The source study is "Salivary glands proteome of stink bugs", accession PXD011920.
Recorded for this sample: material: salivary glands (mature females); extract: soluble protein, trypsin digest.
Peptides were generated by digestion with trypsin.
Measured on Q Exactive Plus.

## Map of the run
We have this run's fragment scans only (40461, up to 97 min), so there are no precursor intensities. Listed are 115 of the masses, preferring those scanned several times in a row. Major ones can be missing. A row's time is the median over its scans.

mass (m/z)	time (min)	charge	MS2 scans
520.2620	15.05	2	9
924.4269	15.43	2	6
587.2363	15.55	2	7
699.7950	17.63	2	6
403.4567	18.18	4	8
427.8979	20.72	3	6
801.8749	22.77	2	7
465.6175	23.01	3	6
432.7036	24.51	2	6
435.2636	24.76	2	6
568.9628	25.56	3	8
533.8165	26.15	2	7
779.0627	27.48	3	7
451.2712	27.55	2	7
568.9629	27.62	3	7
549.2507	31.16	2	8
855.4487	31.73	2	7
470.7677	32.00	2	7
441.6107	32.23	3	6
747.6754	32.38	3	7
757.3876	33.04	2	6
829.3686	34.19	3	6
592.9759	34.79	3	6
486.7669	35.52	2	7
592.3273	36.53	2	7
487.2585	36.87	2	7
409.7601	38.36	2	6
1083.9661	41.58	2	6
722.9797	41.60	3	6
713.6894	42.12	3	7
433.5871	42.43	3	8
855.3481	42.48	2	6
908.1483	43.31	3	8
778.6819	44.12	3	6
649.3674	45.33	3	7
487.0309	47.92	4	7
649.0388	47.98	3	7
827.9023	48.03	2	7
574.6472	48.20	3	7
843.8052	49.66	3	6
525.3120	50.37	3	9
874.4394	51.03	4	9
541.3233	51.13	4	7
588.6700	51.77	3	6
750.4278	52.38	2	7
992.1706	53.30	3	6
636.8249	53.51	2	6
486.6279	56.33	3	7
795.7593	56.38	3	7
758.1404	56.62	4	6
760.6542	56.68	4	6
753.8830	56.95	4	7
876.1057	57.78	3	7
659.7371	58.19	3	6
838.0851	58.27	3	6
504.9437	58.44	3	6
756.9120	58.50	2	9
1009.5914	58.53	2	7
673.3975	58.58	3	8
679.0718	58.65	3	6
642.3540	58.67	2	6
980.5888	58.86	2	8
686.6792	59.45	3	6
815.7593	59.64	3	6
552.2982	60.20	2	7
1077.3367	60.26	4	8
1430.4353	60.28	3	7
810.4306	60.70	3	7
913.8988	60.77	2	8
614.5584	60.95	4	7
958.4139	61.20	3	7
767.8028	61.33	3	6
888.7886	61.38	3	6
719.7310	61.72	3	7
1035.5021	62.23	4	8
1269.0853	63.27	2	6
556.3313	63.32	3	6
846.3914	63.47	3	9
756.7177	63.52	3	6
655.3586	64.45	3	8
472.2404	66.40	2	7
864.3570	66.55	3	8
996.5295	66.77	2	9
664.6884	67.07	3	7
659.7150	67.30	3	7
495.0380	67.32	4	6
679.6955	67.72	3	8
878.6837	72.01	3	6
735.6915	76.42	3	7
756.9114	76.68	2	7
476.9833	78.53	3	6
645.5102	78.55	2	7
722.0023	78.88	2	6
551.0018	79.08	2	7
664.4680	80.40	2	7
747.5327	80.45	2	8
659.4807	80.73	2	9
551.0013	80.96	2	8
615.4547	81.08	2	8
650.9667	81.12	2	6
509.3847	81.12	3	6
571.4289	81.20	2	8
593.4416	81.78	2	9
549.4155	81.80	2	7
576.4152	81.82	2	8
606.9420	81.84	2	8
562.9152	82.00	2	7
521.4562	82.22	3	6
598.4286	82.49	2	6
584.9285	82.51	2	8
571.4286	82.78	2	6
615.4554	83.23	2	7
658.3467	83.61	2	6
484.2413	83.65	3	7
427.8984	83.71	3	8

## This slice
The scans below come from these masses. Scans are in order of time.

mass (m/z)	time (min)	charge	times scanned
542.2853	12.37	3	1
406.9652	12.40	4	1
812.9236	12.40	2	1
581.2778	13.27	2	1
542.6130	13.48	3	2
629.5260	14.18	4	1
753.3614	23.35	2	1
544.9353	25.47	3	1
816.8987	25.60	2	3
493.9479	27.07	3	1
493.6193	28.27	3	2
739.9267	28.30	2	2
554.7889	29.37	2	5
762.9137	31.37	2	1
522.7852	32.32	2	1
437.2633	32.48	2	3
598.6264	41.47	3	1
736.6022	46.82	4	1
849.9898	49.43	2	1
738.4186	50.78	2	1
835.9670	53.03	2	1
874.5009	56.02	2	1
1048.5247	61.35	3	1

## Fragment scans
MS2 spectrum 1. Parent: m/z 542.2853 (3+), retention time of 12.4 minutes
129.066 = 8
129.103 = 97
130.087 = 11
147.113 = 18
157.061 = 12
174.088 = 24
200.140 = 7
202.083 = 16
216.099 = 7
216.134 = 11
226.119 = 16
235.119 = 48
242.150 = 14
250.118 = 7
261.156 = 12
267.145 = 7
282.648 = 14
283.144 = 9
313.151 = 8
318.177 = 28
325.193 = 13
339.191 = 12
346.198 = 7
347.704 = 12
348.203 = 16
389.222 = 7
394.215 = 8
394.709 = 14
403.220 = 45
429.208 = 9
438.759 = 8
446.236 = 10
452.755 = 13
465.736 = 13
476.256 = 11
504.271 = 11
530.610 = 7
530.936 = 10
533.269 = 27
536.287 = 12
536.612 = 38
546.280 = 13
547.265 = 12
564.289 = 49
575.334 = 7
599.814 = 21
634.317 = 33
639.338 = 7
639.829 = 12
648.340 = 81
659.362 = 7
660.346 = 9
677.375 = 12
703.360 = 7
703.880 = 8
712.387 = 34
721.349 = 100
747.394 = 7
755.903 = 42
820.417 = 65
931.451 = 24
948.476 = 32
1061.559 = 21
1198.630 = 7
Peaks accounted for: y1 (147.113) | y2 (261.156) | y3 (318.177) | y4 (446.236) | y5 (533.269) | y6 (634.317) | y7 (721.349) | y8 (820.417) | y9 (948.476) | y10 (1061.559) | y11 (1198.630) | y11^2+ (599.814) | y12^2+ (648.340) | y13^2+ (712.387) | y14^2+ (755.903) | y14^3+ (504.271) | b2 (202.083) | b5 (564.289) | b5^2+ (282.648) | b6 (677.375) | b6^2+ (339.191) | b7^2+ (403.220) | b8^2+ (452.755) | y1-H2O (129.103) | y1-NH3 (130.087) | y4-NH3 (429.208) | y9-NH3 (931.451) | y9-H2O^2+ (465.736) | y12-H2O^2+ (639.338) | y12-NH3^2+ (639.829) | y13-NH3^2+ (703.880) | y14-NH3^2+ (747.394) | b3-NH3 (313.151) | b5-H2O (546.280) | b5-NH3 (547.265) | b6-H2O (659.362) | b6-NH3 (660.346) | b7-H2O^2+ (394.215) | b7-NH3^2+ (394.709) | a2 (174.088) | precursor-H2O^3+ (536.287) | precursor-NH3^3+ (536.612) | internal SQ (216.099) | internal SK (216.134) | internal PH (235.119) | internal IQ (242.150) | internal PHI (348.203) | internal PHIQV (575.334)
Candidates: {"NSKPHIQVSTSQGNK": "99%"}

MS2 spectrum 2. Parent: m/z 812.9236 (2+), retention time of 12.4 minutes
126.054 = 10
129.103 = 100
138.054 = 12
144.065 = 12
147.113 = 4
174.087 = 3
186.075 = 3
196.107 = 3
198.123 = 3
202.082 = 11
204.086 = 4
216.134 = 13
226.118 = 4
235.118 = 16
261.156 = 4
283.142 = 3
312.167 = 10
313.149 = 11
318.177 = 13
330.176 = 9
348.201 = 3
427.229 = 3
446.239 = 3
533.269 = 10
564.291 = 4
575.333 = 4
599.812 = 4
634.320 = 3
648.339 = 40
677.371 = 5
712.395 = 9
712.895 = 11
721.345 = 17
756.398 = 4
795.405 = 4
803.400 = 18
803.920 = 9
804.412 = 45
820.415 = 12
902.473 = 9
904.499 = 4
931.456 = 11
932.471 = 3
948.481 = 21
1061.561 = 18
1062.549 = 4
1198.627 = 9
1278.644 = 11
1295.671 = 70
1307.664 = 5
The same neutral mass as scan 1, in a different charge state and at about the same time. Shared peaks include that scan's y7, y8, y9, y10, y11, y11^2+, y12^2+ and y13^2+.
Peaks accounted for: y1 (147.113) | y2 (261.156) | y3 (318.177) | y4 (446.239) | y5 (533.269) | y6 (634.320) | y7 (721.345) | y8 (820.415) | y9 (948.481) | y10 (1061.561) | y11 (1198.627) | y11^2+ (599.812) | y12 (1295.671) | y12^2+ (648.339) | y13^2+ (712.395) | b2 (202.082) | b3 (330.176) | b4 (427.229) | b5 (564.291) | b6 (677.371) | b8 (904.499) | b12 (1307.664) | y1-H2O (129.103) | y8-NH3 (803.400) | y9-NH3 (931.456) | y12-NH3 (1278.644) | b3-H2O (312.167) | b3-NH3 (313.149) | a2 (174.087) | precursor-H2O^2+ (803.920) | precursor-NH3^2+ (804.412) | internal SK-H2O (198.123) | internal SK (216.134) | internal PH (235.118) | internal PHI (348.201) | internal PHIQV (575.333) | y13^2+ iso1 (712.895)
Candidates: {"NSKPHIQVSTSQGNK": "99%"}

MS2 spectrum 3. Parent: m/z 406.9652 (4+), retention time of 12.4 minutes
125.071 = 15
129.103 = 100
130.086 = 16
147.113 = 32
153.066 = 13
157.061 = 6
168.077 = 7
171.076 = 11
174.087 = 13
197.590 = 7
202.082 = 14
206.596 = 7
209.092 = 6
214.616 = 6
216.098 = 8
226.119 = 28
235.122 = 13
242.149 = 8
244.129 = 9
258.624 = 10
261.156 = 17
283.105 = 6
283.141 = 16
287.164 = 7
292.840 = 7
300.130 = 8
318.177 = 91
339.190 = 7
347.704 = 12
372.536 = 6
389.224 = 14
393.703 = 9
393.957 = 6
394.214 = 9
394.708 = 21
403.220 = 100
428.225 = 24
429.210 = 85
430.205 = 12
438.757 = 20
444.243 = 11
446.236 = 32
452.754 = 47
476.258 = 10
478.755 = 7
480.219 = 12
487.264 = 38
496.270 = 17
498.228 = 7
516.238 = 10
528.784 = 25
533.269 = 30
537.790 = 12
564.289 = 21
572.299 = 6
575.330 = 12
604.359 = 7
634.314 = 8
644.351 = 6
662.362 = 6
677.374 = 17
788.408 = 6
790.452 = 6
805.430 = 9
The same neutral mass as scan 2, in a different charge state and at about the same time. The peaks in common include that scan's b5, b6, y1, y2, y3, y4, y5 and y6.
Peaks accounted for: y1 (147.113) | y2 (261.156) | y3 (318.177) | y4 (446.236) | y5 (533.269) | y6 (634.314) | b2 (202.082) | b5 (564.289) | b6 (677.374) | b6^2+ (339.190) | b7 (805.430) | b7^2+ (403.220) | b8^2+ (452.754) | b9^2+ (496.270) | y1-H2O (129.103) | y1-NH3 (130.086) | y2-NH3 (244.129) | y4-H2O (428.225) | y4-NH3 (429.210) | y5-NH3 (516.238) | y5-NH3^2+ (258.624) | b7-NH3 (788.408) | b7-H2O^2+ (394.214) | b7-NH3^2+ (394.708) | b8-NH3^2+ (444.243) | b9-H2O^2+ (487.264) | b10-H2O^2+ (537.790) | a2 (174.087) | internal SQ (216.098) | internal IQ (242.149) | internal QGN (300.130) | internal PHIQ (476.258) | internal PHIQV (575.330) | internal PHIQVS (662.362)
Candidates: {"NSKPHIQVSTSQGNK": "99%"}

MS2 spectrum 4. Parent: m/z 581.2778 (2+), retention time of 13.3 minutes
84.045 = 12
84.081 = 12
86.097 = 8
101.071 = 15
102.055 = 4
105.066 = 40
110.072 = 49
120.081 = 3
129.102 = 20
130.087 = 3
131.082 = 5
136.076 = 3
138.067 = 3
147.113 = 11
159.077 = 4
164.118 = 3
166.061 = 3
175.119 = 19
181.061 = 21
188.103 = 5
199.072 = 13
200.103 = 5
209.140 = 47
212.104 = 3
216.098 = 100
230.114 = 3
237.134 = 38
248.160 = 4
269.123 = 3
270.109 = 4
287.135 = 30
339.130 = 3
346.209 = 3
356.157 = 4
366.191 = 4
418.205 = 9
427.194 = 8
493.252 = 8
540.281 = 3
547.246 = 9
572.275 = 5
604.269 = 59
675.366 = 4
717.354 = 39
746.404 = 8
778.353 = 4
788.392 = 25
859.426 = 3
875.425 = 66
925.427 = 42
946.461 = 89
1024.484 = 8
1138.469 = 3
Peaks accounted for: y1 (175.119) | y3 (418.205) | y4 (547.246) | y5 (604.269) | y6 (717.354) | y7 (788.392) | y8 (875.425) | y9 (946.461) | b2 (216.098) | b3 (287.135) | b2-NH3 (199.072) | b3-H2O (269.123) | b3-NH3 (270.109) | b4-H2O (356.157) | b5-H2O (427.194) | b6-H2O (540.281) | a2 (188.103) | precursor-H2O^2+ (572.275) | internal AS-CO (131.082) | internal AS (159.077) | internal QA (200.103) | internal ASA-H2O (212.104) | internal ASA (230.114) | immonium E-H2O (84.045) | immonium L/I (86.097) | immonium Q (101.071) | immonium E (102.055)
Candidates: {"SQASALGEQDR": "99%"}

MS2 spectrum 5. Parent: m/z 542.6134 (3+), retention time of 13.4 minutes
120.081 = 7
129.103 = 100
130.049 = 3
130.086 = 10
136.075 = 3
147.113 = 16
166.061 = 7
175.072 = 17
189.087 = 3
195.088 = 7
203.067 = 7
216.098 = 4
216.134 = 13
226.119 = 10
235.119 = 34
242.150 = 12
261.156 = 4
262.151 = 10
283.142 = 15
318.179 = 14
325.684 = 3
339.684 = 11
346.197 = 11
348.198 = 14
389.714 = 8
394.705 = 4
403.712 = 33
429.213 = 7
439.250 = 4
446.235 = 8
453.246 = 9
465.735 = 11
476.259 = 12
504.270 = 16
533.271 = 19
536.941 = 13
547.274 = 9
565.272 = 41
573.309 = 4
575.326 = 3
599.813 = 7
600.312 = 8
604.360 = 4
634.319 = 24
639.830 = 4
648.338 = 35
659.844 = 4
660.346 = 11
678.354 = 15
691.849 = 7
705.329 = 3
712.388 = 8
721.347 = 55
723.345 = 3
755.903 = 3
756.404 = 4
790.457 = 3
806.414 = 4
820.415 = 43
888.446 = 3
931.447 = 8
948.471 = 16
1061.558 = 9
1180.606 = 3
Against scan 1, the neutral mass is about 0.98 Da heavier. Recurring here: that scan's y8, y9, y10, y11^2+, y12^2+, y13^2+, y14^2+ and y14^3+. Shifted by that mass, divided by the ion's charge: that scan's b2 to 203.067, b5 to 565.272, b5^2+ to 283.142, b6 to 678.354, b6^2+ to 339.684.
Peaks accounted for: y1 (147.113) | y2 (261.156) | y3 (318.179) | y4 (446.235) | y5 (533.271) | y6 (634.319) | y7 (721.347) | y8 (820.415) | y9 (948.471) | y10 (1061.558) | y11^2+ (599.813) | y12^2+ (648.338) | y13^2+ (712.388) | y14^2+ (755.903) | y14^3+ (504.270) | b2 (203.067) | b5 (565.272) | b5^2+ (283.142) | b6 (678.354) | b6^2+ (339.684) | b7 (806.414) | b7^2+ (403.712) | b8^2+ (453.246) | b11 (1180.606) | y1-H2O (129.103) | y1-NH3 (130.086) | y4-NH3 (429.213) | y9-NH3 (931.447) | y9-H2O^2+ (465.735) | y12-NH3^2+ (639.830) | b6-H2O (660.346) | b7-H2O^2+ (394.705) | b8-NH3 (888.446) | a2 (175.072) | precursor-NH3^3+ (536.941) | internal ST (189.087) | internal SQ (216.098) | internal SK (216.134) | internal PH (235.119) | internal IQ (242.150) | internal PHIQ (476.259) | internal PHIQV (575.326) | y11^2+ iso1 (600.312) | y14^2+ iso1 (756.404)
Candidates: {"N[Deamidated]SKPHIQVSTSQGNK": "98%"}

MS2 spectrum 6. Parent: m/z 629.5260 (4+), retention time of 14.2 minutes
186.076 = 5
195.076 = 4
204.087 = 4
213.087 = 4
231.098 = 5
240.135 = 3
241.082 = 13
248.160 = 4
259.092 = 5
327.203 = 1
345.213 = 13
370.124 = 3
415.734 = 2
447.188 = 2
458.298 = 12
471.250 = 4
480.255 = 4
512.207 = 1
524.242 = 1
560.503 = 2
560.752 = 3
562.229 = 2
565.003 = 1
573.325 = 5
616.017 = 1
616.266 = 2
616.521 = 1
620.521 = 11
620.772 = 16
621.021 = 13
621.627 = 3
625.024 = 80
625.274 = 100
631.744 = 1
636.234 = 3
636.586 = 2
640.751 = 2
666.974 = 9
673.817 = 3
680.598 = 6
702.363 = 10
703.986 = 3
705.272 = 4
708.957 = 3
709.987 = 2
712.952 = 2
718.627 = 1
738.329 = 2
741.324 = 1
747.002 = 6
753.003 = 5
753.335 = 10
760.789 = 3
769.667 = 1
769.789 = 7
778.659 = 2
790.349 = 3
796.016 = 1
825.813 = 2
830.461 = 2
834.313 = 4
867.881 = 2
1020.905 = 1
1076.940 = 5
Peaks accounted for: no assignments
Candidates: none found

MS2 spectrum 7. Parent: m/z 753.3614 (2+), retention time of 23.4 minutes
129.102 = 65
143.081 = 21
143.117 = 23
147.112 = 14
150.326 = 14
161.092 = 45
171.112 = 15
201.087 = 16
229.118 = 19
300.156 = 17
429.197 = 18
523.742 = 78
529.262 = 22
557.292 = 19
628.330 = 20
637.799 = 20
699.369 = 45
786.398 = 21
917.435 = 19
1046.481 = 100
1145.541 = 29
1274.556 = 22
Peaks accounted for: y2 (161.092) | b2 (171.112) | b5 (557.292) | b6 (628.330) | b7 (699.369) | b8 (786.398) | b9 (917.435) | b10 (1046.481) | b10^2+ (523.742) | b11 (1145.541) | b12^2+ (637.799) | y2-H2O (143.081) | a2 (143.117) | internal EA (201.087) | internal EV (229.118) | internal VEA (300.156) | internal EVEA (429.197)
Candidates: {"AVKEEAASMEVEAAA": "99%"}

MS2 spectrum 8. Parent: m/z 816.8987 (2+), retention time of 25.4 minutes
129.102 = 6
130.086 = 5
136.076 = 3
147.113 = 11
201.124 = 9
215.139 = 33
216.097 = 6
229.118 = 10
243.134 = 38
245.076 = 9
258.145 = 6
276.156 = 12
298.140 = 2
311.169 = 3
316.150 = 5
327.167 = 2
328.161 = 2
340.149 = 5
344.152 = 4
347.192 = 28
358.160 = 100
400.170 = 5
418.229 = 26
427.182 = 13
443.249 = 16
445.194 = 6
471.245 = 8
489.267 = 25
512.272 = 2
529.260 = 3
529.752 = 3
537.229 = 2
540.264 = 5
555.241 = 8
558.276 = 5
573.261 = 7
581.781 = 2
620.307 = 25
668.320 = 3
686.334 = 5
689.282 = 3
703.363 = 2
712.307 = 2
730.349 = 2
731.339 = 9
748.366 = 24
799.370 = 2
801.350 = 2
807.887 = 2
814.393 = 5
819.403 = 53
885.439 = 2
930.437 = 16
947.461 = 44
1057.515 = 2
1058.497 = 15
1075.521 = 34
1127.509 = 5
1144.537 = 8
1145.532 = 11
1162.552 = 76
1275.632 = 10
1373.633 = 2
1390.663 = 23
Peaks accounted for: y1 (147.113) | y2 (276.156) | y3 (347.192) | y4 (418.229) | y5 (489.267) | y6 (620.307) | y7 (748.366) | y8 (819.403) | y9 (947.461) | y10 (1075.521) | y11 (1162.552) | y11^2+ (581.781) | y12 (1275.632) | y13 (1390.663) | b2 (243.134) | b3 (358.160) | b4 (471.245) | b5 (558.276) | b6 (686.334) | b7 (814.393) | b8 (885.439) | b10 (1144.537) | y1-H2O (129.102) | y1-NH3 (130.086) | y2-H2O (258.145) | y7-H2O (730.349) | y7-NH3 (731.339) | y9-NH3 (930.437) | y10-H2O (1057.515) | y10-NH3 (1058.497) | y10-H2O^2+ (529.260) | y10-NH3^2+ (529.752) | y11-NH3 (1145.532) | y11-NH3^2+ (573.261) | y13-NH3 (1373.633) | b3-H2O (340.149) | b5-H2O (540.264) | b6-H2O (668.320) | b10-NH3 (1127.509) | a2 (215.139) | a4 (443.249) | precursor-H2O^2+ (807.887) | internal LS (201.124) | internal SQ (216.097) | internal DL (229.118) | internal ED (245.076) | internal DLS-H2O (298.140) | internal DLS (316.150) | internal QQA (328.161) | internal EDLS (445.194)
Candidates: {"IEDLSQQAQMAAAEK": "99%"}

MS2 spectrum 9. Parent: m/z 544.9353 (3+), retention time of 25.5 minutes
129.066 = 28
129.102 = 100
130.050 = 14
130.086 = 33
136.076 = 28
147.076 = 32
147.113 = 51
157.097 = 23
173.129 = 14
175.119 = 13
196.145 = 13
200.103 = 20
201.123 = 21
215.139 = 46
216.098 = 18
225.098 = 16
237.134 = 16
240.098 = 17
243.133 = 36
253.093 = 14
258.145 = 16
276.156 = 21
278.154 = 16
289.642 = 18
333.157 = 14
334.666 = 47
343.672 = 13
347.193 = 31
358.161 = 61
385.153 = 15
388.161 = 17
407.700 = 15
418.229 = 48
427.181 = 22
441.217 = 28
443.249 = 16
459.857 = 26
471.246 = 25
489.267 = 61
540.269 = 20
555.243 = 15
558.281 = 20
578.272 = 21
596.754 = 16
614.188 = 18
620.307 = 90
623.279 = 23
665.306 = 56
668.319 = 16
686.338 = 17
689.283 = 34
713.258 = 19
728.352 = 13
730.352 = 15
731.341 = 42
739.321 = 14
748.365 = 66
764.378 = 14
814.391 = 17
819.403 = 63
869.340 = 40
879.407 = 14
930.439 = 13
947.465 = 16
The same neutral mass as scan 8, at another charge and at about the same time. The peaks in common include that scan's y2, y3, y4, y5, y6, y7, y8 and y9.
Peaks accounted for: y1 (147.113) | y2 (276.156) | y3 (347.193) | y4 (418.229) | y5 (489.267) | y6 (620.307) | y7 (748.365) | y8 (819.403) | y9 (947.465) | b2 (243.133) | b3 (358.161) | b4 (471.246) | b5 (558.281) | b6 (686.338) | b7 (814.391) | y1-H2O (129.102) | y1-NH3 (130.086) | y2-H2O (258.145) | y7-H2O (730.352) | y7-NH3 (731.341) | y9-NH3 (930.439) | b5-H2O (540.269) | b6-H2O (668.319) | a2 (215.139) | a4 (443.249) | internal LS-CO (173.129) | internal QA (200.103) | internal LS (201.123) | internal SQ (216.098)
Candidates: {"IEDLSQQAQMAAAEK": "99%"}
Likely interfering peptide: GVVHDDMDVSHYMK [z=3] - b2 (157.097) | y2 (278.154) | y3 (441.217) | y4 (578.272) | b6 (623.279) | y5 (665.306) | y6 (764.378) | b8 (869.340) | y7 (879.407)

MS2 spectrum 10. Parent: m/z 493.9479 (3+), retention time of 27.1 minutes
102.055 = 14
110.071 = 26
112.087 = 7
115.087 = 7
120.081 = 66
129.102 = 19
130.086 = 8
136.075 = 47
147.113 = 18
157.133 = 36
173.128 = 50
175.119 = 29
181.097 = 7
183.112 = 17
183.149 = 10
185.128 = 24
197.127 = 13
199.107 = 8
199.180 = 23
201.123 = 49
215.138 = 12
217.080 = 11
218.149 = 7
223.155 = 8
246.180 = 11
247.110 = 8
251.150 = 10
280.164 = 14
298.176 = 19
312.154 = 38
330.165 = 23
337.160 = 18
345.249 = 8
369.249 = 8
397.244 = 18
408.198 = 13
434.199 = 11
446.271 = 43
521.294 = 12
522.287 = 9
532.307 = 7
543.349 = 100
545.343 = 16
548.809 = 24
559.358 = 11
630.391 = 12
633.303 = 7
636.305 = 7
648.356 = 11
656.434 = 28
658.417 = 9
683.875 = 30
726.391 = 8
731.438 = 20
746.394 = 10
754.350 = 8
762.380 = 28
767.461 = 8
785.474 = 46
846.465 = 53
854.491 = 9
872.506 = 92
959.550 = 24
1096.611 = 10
Peaks accounted for: y1 (175.119) | y4 (446.271) | y5 (559.358) | y6 (630.391) | y7 (731.438) | y8 (846.465) | y9 (959.550) | y10 (1096.611) | y10^2+ (548.809) | y12^2+ (648.356) | y13^2+ (683.875) | b2 (185.128) | a2 (157.133) | internal LN[Deamidated]T-H2O (312.154) | internal LN[Deamidated]T (330.165) | internal AQH (337.160) | internal AAQH (408.198) | immonium H (110.071) | immonium R-NH3 (112.087)
Candidates: {"IAAQHLN[Deamidated]TAISALR": "99%"}

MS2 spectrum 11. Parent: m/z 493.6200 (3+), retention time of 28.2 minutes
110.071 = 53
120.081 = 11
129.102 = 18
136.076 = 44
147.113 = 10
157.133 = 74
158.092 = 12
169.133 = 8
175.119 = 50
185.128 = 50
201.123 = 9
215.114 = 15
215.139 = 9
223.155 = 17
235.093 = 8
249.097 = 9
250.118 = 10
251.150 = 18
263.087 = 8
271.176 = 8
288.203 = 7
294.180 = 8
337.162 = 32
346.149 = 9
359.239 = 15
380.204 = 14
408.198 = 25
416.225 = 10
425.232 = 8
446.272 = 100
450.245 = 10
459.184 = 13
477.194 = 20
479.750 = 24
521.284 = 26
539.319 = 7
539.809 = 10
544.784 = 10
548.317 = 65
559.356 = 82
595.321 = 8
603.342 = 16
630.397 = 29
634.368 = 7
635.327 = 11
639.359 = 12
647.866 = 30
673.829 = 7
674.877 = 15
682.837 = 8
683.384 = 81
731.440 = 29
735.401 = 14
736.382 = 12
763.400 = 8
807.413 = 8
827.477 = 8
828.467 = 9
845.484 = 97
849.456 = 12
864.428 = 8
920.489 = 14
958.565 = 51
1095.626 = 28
Compared with scan 10, this peptide measures about 0.98 Da lighter. Shared peaks include scan 10's b2, y1, y4, y5, y6 and y7. Shifted by that mass, divided by the ion's charge: scan 10's y8 to 845.484, y9 to 958.565, y10 to 1095.626, y10^2+ to 548.317, y12^2+ to 647.866.
Peaks accounted for: y1 (175.119) | y2 (288.203) | y3 (359.239) | y4 (446.272) | y5 (559.356) | y6 (630.397) | y7 (731.440) | y8 (845.484) | y9 (958.565) | y10 (1095.626) | y10^2+ (548.317) | y12^2+ (647.866) | y13^2+ (683.384) | b2 (185.128) | b5 (521.284) | b6 (634.368) | b8 (849.456) | b8^2+ (425.232) | b9 (920.489) | y1-NH3 (158.092) | y2-NH3 (271.176) | y8-H2O (827.477) | y10-NH3^2+ (539.809) | y11-H2O^2+ (603.342) | y13-NH3^2+ (674.877) | b8-H2O^2+ (416.225) | a2 (157.133) | internal IS (201.123) | internal HL-CO (223.155) | internal HL (251.150) | internal AQH (337.162) | internal AAQH (408.198) | internal AQHL (450.245) | immonium H (110.071)
Candidates: {"IAAQHLNTAISALR": "99%"}

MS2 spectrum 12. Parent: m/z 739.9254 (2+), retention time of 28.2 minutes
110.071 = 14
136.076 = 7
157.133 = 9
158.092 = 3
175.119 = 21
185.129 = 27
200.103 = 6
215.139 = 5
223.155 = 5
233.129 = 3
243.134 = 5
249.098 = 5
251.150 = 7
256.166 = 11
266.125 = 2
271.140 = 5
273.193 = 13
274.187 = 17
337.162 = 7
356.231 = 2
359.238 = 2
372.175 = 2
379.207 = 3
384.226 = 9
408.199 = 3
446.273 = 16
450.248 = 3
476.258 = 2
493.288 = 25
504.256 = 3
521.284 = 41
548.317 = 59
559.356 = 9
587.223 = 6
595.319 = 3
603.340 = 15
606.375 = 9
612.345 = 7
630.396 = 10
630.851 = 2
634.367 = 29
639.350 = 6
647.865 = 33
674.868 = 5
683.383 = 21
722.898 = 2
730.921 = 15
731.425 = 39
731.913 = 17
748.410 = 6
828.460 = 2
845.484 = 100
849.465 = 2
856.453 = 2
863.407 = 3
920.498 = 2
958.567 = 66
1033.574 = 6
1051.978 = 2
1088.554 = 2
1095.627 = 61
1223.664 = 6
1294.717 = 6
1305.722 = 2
The same neutral mass as scan 11, at another charge and at about the same time. Recurring here: scan 11's y5, y6, y8, y9, y10, y10^2+, y12^2+ and y13^2+.
Peaks accounted for: y1 (175.119) | y3 (359.238) | y4 (446.273) | y5 (559.356) | y6 (630.396) | y8 (845.484) | y9 (958.567) | y10 (1095.627) | y10^2+ (548.317) | y11^2+ (612.345) | y12 (1294.717) | y12^2+ (647.865) | y13^2+ (683.383) | b2 (185.129) | b3 (256.166) | b4 (384.226) | b5 (521.284) | b6 (634.367) | b7 (748.410) | b8 (849.465) | b9 (920.498) | b10 (1033.574) | y1-NH3 (158.092) | y8-NH3 (828.460) | y11-H2O^2+ (603.340) | y12-NH3^2+ (639.350) | y13-NH3^2+ (674.868) | b5-NH3 (504.256) | a2 (157.133) | a4 (356.231) | a5 (493.288) | a6 (606.375) | precursor-H2O^2+ (730.921) | internal AQ (200.103) | internal HL-CO (223.155) | internal HL (251.150) | internal QH (266.125) | internal AAQ (271.140) | internal AQH (337.162) | internal QHL (379.207) | internal AAQH (408.199) | internal AQHL (450.248) | immonium H (110.071)
Candidates: {"IAAQHLNTAISALR": "99%"}

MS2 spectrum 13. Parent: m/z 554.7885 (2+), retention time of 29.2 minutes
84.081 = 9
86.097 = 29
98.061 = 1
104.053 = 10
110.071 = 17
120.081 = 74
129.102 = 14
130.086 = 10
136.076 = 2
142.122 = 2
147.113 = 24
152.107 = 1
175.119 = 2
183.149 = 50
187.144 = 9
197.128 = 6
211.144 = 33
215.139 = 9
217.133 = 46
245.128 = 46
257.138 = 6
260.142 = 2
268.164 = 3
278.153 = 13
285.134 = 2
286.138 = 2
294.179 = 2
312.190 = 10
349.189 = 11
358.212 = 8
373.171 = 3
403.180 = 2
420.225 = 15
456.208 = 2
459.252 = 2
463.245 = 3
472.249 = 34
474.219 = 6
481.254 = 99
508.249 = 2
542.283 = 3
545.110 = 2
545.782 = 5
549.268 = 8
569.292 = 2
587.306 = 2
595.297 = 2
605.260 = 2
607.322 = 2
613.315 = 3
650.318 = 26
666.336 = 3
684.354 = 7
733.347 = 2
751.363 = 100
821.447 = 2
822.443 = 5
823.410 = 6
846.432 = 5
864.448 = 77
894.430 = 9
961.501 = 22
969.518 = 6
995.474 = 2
Peaks accounted for: y1 (147.113) | y2 (278.153) | y3 (349.189) | y4 (420.225) | y5 (549.268) | y6 (650.318) | y7 (751.363) | y8 (864.448) | y9 (961.501) | y9^2+ (481.254) | b2 (245.128) | b3 (358.212) | y1-H2O (129.102) | y1-NH3 (130.086) | y2-H2O (260.142) | y7-H2O (733.347) | y8-H2O (846.432) | y9-H2O^2+ (472.249) | a2 (217.133) | precursor-H2O^2+ (545.782) | internal PL-CO (183.149) | internal LT-CO (187.144) | internal LT-H2O (197.128) | internal PL (211.144) | internal LT (215.139) | internal PLT-H2O (294.179) | internal PLT (312.190) | internal TEAA (373.171) | internal TTEA (403.180) | internal PLTTE (542.283) | internal PLTTEA (613.315) | immonium K-NH3 (84.081) | immonium L/I (86.097) | immonium M (104.053) | immonium F (120.081)
Candidates: {"FPLTTEAAMK": "99%"}

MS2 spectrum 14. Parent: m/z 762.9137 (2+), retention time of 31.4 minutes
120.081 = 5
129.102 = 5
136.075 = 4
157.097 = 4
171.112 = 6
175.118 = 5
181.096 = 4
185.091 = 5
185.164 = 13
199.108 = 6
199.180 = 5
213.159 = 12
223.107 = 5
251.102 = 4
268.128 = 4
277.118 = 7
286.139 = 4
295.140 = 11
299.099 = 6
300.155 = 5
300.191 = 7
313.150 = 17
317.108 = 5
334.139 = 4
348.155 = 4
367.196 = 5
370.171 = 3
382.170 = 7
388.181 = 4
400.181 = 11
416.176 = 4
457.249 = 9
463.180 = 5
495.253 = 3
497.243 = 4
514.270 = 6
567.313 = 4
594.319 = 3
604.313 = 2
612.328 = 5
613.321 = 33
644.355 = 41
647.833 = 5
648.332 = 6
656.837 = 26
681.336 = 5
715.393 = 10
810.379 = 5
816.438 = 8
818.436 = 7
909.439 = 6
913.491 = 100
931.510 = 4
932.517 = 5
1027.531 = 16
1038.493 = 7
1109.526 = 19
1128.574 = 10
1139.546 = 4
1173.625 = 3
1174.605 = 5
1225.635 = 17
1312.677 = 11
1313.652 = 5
Peaks accounted for: y1 (175.118) | y6 (644.355) | y7 (715.393) | y8 (816.438) | y9 (913.491) | y9^2+ (457.249) | y10 (1027.531) | y10^2+ (514.270) | y11 (1128.574) | y12 (1225.635) | y12^2+ (613.321) | y13 (1312.677) | y13^2+ (656.837) | b2 (213.159) | b3 (300.191) | b6 (612.328) | y12-H2O^2+ (604.313) | y13-H2O^2+ (647.833) | b6-H2O (594.319) | a2 (185.164) | internal SP-CO (157.097) | internal PT-CO (171.112) | internal PT-H2O (181.096) | internal SP (185.091) | internal PT (199.108) | internal SPT-H2O (268.128) | internal SPT (286.139) | internal PTN-H2O (295.140) | internal PTN (313.150) | internal PTAP (367.196) | internal SPTN (400.181) | internal PTAPAG (495.253) | y13-H2O^2+ iso1 (648.332)
Candidates: {"LVSPTNPTAPAGMLR": "99%"}

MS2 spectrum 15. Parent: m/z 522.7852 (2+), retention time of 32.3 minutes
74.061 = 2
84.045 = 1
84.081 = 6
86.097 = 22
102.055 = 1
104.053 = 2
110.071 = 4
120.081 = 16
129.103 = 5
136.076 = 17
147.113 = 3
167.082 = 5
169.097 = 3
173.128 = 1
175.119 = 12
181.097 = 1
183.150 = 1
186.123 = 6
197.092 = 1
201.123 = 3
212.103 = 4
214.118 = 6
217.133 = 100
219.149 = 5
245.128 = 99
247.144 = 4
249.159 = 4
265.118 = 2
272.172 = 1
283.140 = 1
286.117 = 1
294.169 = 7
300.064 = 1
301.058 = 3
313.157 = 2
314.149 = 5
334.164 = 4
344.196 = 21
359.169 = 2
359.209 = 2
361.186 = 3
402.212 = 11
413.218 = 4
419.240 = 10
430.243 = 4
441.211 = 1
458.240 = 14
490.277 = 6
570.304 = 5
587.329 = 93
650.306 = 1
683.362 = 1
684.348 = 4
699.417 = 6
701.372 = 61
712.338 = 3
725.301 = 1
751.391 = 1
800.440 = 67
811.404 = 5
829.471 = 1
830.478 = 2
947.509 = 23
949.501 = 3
Peaks accounted for: y1 (175.119) | y3 (419.240) | y4 (490.277) | y5 (587.329) | y5^2+ (294.169) | y6 (701.372) | y7 (800.440) | y8 (947.509) | b2 (245.128) | b3 (344.196) | b4 (458.240) | y3-NH3 (402.212) | y5-NH3 (570.304) | y6-NH3 (684.348) | b4-NH3 (441.211) | a2 (217.133) | a4 (430.243) | internal PA (169.097) | internal VN-CO (186.123) | internal NP (212.103) | internal VN (214.118) | internal FV-CO (219.149) | internal FV (247.144) | internal NPA (283.140) | internal FVN (361.186) | internal PAPF (413.218) | immonium F (120.081)
Candidates: {"PFVNPAPFR": "99%"}

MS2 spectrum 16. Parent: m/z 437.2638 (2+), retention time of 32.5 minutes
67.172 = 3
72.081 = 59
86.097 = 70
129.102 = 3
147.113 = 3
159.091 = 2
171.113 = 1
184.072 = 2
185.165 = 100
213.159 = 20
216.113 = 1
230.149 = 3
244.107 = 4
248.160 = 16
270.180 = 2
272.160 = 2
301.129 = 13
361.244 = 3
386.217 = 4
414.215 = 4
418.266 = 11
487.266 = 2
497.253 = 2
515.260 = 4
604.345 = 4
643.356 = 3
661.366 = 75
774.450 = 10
Peaks accounted for: y1 (147.113) | y2 (248.160) | y3 (361.244) | y4 (418.266) | y5 (604.345) | y6 (661.366) | y7 (774.450) | b2 (213.159) | b3 (270.180) | y1-H2O (129.102) | y2-H2O (230.149) | y6-H2O (643.356) | a2 (185.165) | internal IG (171.113) | internal GW-CO (216.113) | internal GW (244.107) | internal GLT (272.160) | internal GWG (301.129) | internal IGWG (414.215) | immonium V (72.081) | immonium L/I (86.097) | immonium W (159.091)
Candidates: {"VIGWGLTK": "99%"}

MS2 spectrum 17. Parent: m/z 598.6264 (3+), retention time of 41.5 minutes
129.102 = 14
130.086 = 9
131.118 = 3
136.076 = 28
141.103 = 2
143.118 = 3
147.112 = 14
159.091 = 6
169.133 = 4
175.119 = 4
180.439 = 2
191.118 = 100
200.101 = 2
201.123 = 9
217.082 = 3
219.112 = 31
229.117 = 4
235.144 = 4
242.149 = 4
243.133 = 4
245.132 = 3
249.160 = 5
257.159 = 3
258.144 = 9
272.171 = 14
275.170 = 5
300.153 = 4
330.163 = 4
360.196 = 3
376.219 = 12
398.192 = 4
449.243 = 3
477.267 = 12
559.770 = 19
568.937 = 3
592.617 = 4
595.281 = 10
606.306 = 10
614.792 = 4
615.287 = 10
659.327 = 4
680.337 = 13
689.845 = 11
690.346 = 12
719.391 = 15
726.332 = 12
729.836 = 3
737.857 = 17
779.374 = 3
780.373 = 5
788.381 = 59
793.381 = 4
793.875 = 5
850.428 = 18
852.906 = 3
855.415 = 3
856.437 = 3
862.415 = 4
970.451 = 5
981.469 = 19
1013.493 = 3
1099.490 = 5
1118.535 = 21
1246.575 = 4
Peaks accounted for: y1 (147.112) | y2 (275.170) | y3 (376.219) | y4 (477.267) | y5 (606.306) | y6 (719.391) | y6^2+ (360.196) | y7 (850.428) | y8 (981.469) | y9 (1118.535) | y9^2+ (559.770) | y10 (1246.575) | y11^2+ (680.337) | y12^2+ (737.857) | y13^2+ (788.381) | b2 (219.112) | y1-H2O (129.102) | y1-NH3 (130.086) | y2-H2O (257.159) | y2-NH3 (258.144) | y10-H2O^2+ (614.792) | y10-NH3^2+ (615.287) | y13-H2O^2+ (779.374) | y14-H2O^2+ (852.906) | b7-H2O^2+ (398.192) | a2 (191.118) | precursor-H2O^3+ (592.617) | internal DL-CO (201.123) | internal TD (217.082) | internal DL (229.117) | internal LQ (242.149) | internal LE (243.133) | internal ML (245.132) | internal TDL (330.163)
Candidates: {"AFTDLQHMMLETTQK": "99%"}

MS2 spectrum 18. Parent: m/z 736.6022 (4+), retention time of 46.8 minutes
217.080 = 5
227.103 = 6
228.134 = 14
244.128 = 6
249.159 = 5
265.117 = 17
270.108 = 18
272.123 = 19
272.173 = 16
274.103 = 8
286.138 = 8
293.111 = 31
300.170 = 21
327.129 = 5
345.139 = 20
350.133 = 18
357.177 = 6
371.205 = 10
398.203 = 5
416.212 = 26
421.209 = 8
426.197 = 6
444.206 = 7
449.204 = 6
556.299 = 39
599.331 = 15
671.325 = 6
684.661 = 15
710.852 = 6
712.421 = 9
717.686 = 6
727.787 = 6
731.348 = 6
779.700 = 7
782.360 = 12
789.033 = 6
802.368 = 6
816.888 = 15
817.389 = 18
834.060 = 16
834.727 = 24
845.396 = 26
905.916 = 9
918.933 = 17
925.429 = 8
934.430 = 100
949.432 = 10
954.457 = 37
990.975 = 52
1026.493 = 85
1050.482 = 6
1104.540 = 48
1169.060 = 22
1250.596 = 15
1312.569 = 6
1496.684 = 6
Peaks accounted for: y4 (556.299) | y5 (671.325) | y6 (802.368) | y7 (949.432) | y8 (1050.482) | y15^2+ (905.916) | y16^2+ (934.430) | y17^2+ (990.975) | y18^2+ (1026.493) | y18^3+ (684.661) | y19^3+ (717.686) | y20^2+ (1104.540) | y21^2+ (1169.060) | y21^3+ (779.700) | y22^2+ (1250.596) | y22^3+ (834.060) | b4 (345.139) | b5 (444.206) | b15^2+ (731.348) | y16-H2O^2+ (925.429) | b3-H2O (270.108) | b4-H2O (327.129) | b5-H2O (426.197) | a5 (416.212) | internal TD (217.080) | internal GVA (228.134) | internal YE-CO (265.117) | internal DGV (272.123) | internal TDG (274.103) | internal EGV (286.138) | internal YE (293.111) | internal YEG (350.133) | internal EGVA (357.177) | internal ATTF (421.209) | internal GVYE (449.204)
Candidates: {"ATDGVYEGVAIGGDRYPATTFMDHIMR": "99%"}

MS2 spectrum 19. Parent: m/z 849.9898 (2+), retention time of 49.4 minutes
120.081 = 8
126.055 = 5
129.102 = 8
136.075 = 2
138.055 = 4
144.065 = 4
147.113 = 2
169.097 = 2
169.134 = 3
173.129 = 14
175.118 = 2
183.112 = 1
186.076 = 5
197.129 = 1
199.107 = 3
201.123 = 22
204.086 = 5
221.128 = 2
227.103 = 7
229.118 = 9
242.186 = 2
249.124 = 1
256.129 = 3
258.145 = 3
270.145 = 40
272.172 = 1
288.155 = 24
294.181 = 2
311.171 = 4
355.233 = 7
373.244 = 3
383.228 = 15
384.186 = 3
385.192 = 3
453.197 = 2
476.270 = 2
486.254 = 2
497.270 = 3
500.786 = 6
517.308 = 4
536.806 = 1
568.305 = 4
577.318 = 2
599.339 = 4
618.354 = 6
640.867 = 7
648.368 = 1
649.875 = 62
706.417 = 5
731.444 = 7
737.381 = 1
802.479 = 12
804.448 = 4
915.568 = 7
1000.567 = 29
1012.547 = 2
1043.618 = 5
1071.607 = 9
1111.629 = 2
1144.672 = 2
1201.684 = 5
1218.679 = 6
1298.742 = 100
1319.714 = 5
Peaks accounted for: y1 (175.118) | y5 (517.308) | y6 (618.354) | y7 (731.444) | y8 (802.479) | y9 (915.568) | y10 (1043.618) | y11 (1144.672) | y12 (1201.684) | y13 (1298.742) | y13^2+ (649.875) | y14^2+ (706.417) | b2 (201.123) | b3 (288.155) | y13-H2O^2+ (640.867) | b2-H2O (183.112) | b3-H2O (270.145) | b4-H2O (383.228) | a2 (173.129) | internal PGT (256.129) | internal PGTQ (384.186) | internal PGTQL (497.270) | internal PGTQLA (568.305)
Candidates: {"SLSIPGTQLALTSLAAR": "99%"}

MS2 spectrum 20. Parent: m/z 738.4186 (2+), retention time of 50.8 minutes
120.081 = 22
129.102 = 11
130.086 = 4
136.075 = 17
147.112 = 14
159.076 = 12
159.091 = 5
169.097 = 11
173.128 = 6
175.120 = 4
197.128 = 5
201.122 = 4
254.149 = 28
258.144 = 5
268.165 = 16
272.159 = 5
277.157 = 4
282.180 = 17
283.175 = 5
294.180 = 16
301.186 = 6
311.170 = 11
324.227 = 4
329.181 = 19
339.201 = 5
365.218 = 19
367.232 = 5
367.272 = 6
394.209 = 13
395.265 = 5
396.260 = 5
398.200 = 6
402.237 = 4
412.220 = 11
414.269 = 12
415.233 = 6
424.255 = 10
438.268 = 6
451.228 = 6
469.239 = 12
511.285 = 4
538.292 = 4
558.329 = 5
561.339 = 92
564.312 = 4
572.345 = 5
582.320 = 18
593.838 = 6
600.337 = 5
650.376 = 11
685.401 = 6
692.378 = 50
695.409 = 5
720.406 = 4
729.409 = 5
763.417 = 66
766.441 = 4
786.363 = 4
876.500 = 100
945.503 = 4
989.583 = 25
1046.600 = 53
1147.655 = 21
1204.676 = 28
Peaks accounted for: y1 (147.112) | y2 (294.180) | y3 (365.218) | y5 (561.339) | y6 (692.378) | y7 (763.417) | y8 (876.500) | y9 (989.583) | y10 (1046.600) | y11 (1147.655) | y12 (1204.676) | b2 (159.076) | b3 (272.159) | b4 (329.181) | b7 (600.337) | y1-H2O (129.102) | y1-NH3 (130.086) | y2-NH3 (277.157) | y12-H2O^2+ (593.838) | y13-H2O^2+ (650.376) | b3-H2O (254.149) | b4-H2O (311.170) | b5-H2O (412.220) | b6-H2O (469.239) | b7-H2O (582.320) | b8-H2O (695.409) | b9-H2O (766.441) | a4 (301.186) | precursor-H2O^2+ (729.409) | internal SL-CO (173.128) | internal PV (197.128) | internal SL (201.122) | internal SLG (258.144) | internal PVA (268.165) | internal PVAF (415.233) | immonium F (120.081)
Candidates: {"ASLGTGILAMPVAFK": "99%"}

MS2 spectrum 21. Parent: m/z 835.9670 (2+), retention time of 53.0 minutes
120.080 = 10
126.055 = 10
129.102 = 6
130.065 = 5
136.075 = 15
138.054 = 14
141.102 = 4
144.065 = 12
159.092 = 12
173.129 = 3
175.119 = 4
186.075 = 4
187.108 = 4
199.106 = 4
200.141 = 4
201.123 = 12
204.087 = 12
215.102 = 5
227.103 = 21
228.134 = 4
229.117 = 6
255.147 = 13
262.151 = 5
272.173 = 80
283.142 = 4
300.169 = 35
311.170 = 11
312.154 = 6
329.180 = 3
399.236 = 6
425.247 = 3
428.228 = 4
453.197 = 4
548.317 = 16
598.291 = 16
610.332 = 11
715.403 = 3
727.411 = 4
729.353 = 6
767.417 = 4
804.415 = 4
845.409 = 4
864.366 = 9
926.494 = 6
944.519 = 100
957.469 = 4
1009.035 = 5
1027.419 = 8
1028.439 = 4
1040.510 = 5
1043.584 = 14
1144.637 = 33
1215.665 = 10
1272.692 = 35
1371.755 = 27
Peaks accounted for: y1 (175.119) | y2 (272.173) | y4 (548.317) | y8 (944.519) | y9 (1043.584) | y10 (1144.637) | y11 (1215.665) | y12 (1272.692) | y13 (1371.755) | b2 (300.169) | b3 (399.236) | b7 (727.411) | y2-NH3 (255.147) | y8-H2O (926.494) | b6-H2O (610.332) | internal TV-CO (173.129) | internal TV (201.123) | internal VGA (228.134) | internal DI (229.117) | internal VGAT (329.180) | immonium Y (136.075) | immonium W (159.092)
Candidates: {"WLVGATVPIADIYPR": "99%"}

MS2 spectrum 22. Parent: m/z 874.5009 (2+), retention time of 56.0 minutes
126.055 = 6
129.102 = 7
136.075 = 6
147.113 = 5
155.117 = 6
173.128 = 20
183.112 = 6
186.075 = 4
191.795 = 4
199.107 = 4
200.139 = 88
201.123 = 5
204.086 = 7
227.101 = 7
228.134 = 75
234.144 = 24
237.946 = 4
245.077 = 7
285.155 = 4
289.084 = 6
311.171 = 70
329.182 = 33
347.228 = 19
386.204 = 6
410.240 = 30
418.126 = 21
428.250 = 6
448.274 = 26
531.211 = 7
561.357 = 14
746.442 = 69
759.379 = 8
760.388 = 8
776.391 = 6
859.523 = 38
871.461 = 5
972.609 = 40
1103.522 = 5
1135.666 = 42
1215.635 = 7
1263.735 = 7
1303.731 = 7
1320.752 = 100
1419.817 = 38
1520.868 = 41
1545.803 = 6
Peaks accounted for: y1 (147.113) | y2 (234.144) | y3 (347.228) | y4 (448.274) | y5 (561.357) | y7 (746.442) | y8 (859.523) | y9 (972.609) | y10 (1135.666) | y11 (1263.735) | y12 (1320.752) | y13 (1419.817) | y14 (1520.868) | b2 (228.134) | b3 (329.182) | b4 (428.250) | b7 (776.391) | y1-H2O (129.102) | y12-NH3 (1303.731) | b3-H2O (311.171) | b4-H2O (410.240) | b8-H2O (871.461) | a2 (200.139) | internal TV-CO (173.128) | internal TV-H2O (183.112) | internal TV (201.123) | internal VGQ (285.155) | internal TVGQ (386.204) | immonium Y (136.075)
Candidates: {"NITVGQYLLGQLTLSK": "99%"}

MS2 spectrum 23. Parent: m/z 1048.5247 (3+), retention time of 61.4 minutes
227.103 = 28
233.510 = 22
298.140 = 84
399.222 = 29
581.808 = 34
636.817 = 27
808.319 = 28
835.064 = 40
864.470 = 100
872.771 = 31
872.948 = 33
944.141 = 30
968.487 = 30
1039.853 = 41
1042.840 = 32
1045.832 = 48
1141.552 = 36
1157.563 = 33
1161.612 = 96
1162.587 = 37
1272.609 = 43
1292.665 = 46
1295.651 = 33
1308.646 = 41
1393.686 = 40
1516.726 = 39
Peaks accounted for: no assignments
Candidates: unassigned

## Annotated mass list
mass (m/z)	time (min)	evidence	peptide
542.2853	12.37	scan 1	NSKPHIQVSTSQGNK
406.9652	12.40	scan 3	NSKPHIQVSTSQGNK
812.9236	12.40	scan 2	NSKPHIQVSTSQGNK
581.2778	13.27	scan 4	SQASALGEQDR
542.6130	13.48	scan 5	N[Deamidated]SKPHIQVSTSQGNK
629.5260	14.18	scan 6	unknown
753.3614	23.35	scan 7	AVKEEAASMEVEAAA
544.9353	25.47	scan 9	IEDLSQQAQMAAAEK
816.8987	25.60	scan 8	IEDLSQQAQMAAAEK
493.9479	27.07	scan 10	IAAQHLN[Deamidated]TAISALR
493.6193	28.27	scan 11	IAAQHLNTAISALR
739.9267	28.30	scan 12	IAAQHLNTAISALR
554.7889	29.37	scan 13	FPLTTEAAMK
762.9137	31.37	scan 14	LVSPTNPTAPAGMLR
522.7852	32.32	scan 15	PFVNPAPFR
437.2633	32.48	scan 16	VIGWGLTK
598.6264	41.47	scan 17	AFTDLQHMMLETTQK
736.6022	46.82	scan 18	ATDGVYEGVAIGGDRYPATTFMDHIMR
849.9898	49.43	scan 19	SLSIPGTQLALTSLAAR
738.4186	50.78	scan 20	ASLGTGILAMPVAFK
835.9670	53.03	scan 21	WLVGATVPIADIYPR
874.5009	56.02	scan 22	NITVGQYLLGQLTLSK
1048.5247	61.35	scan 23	unknown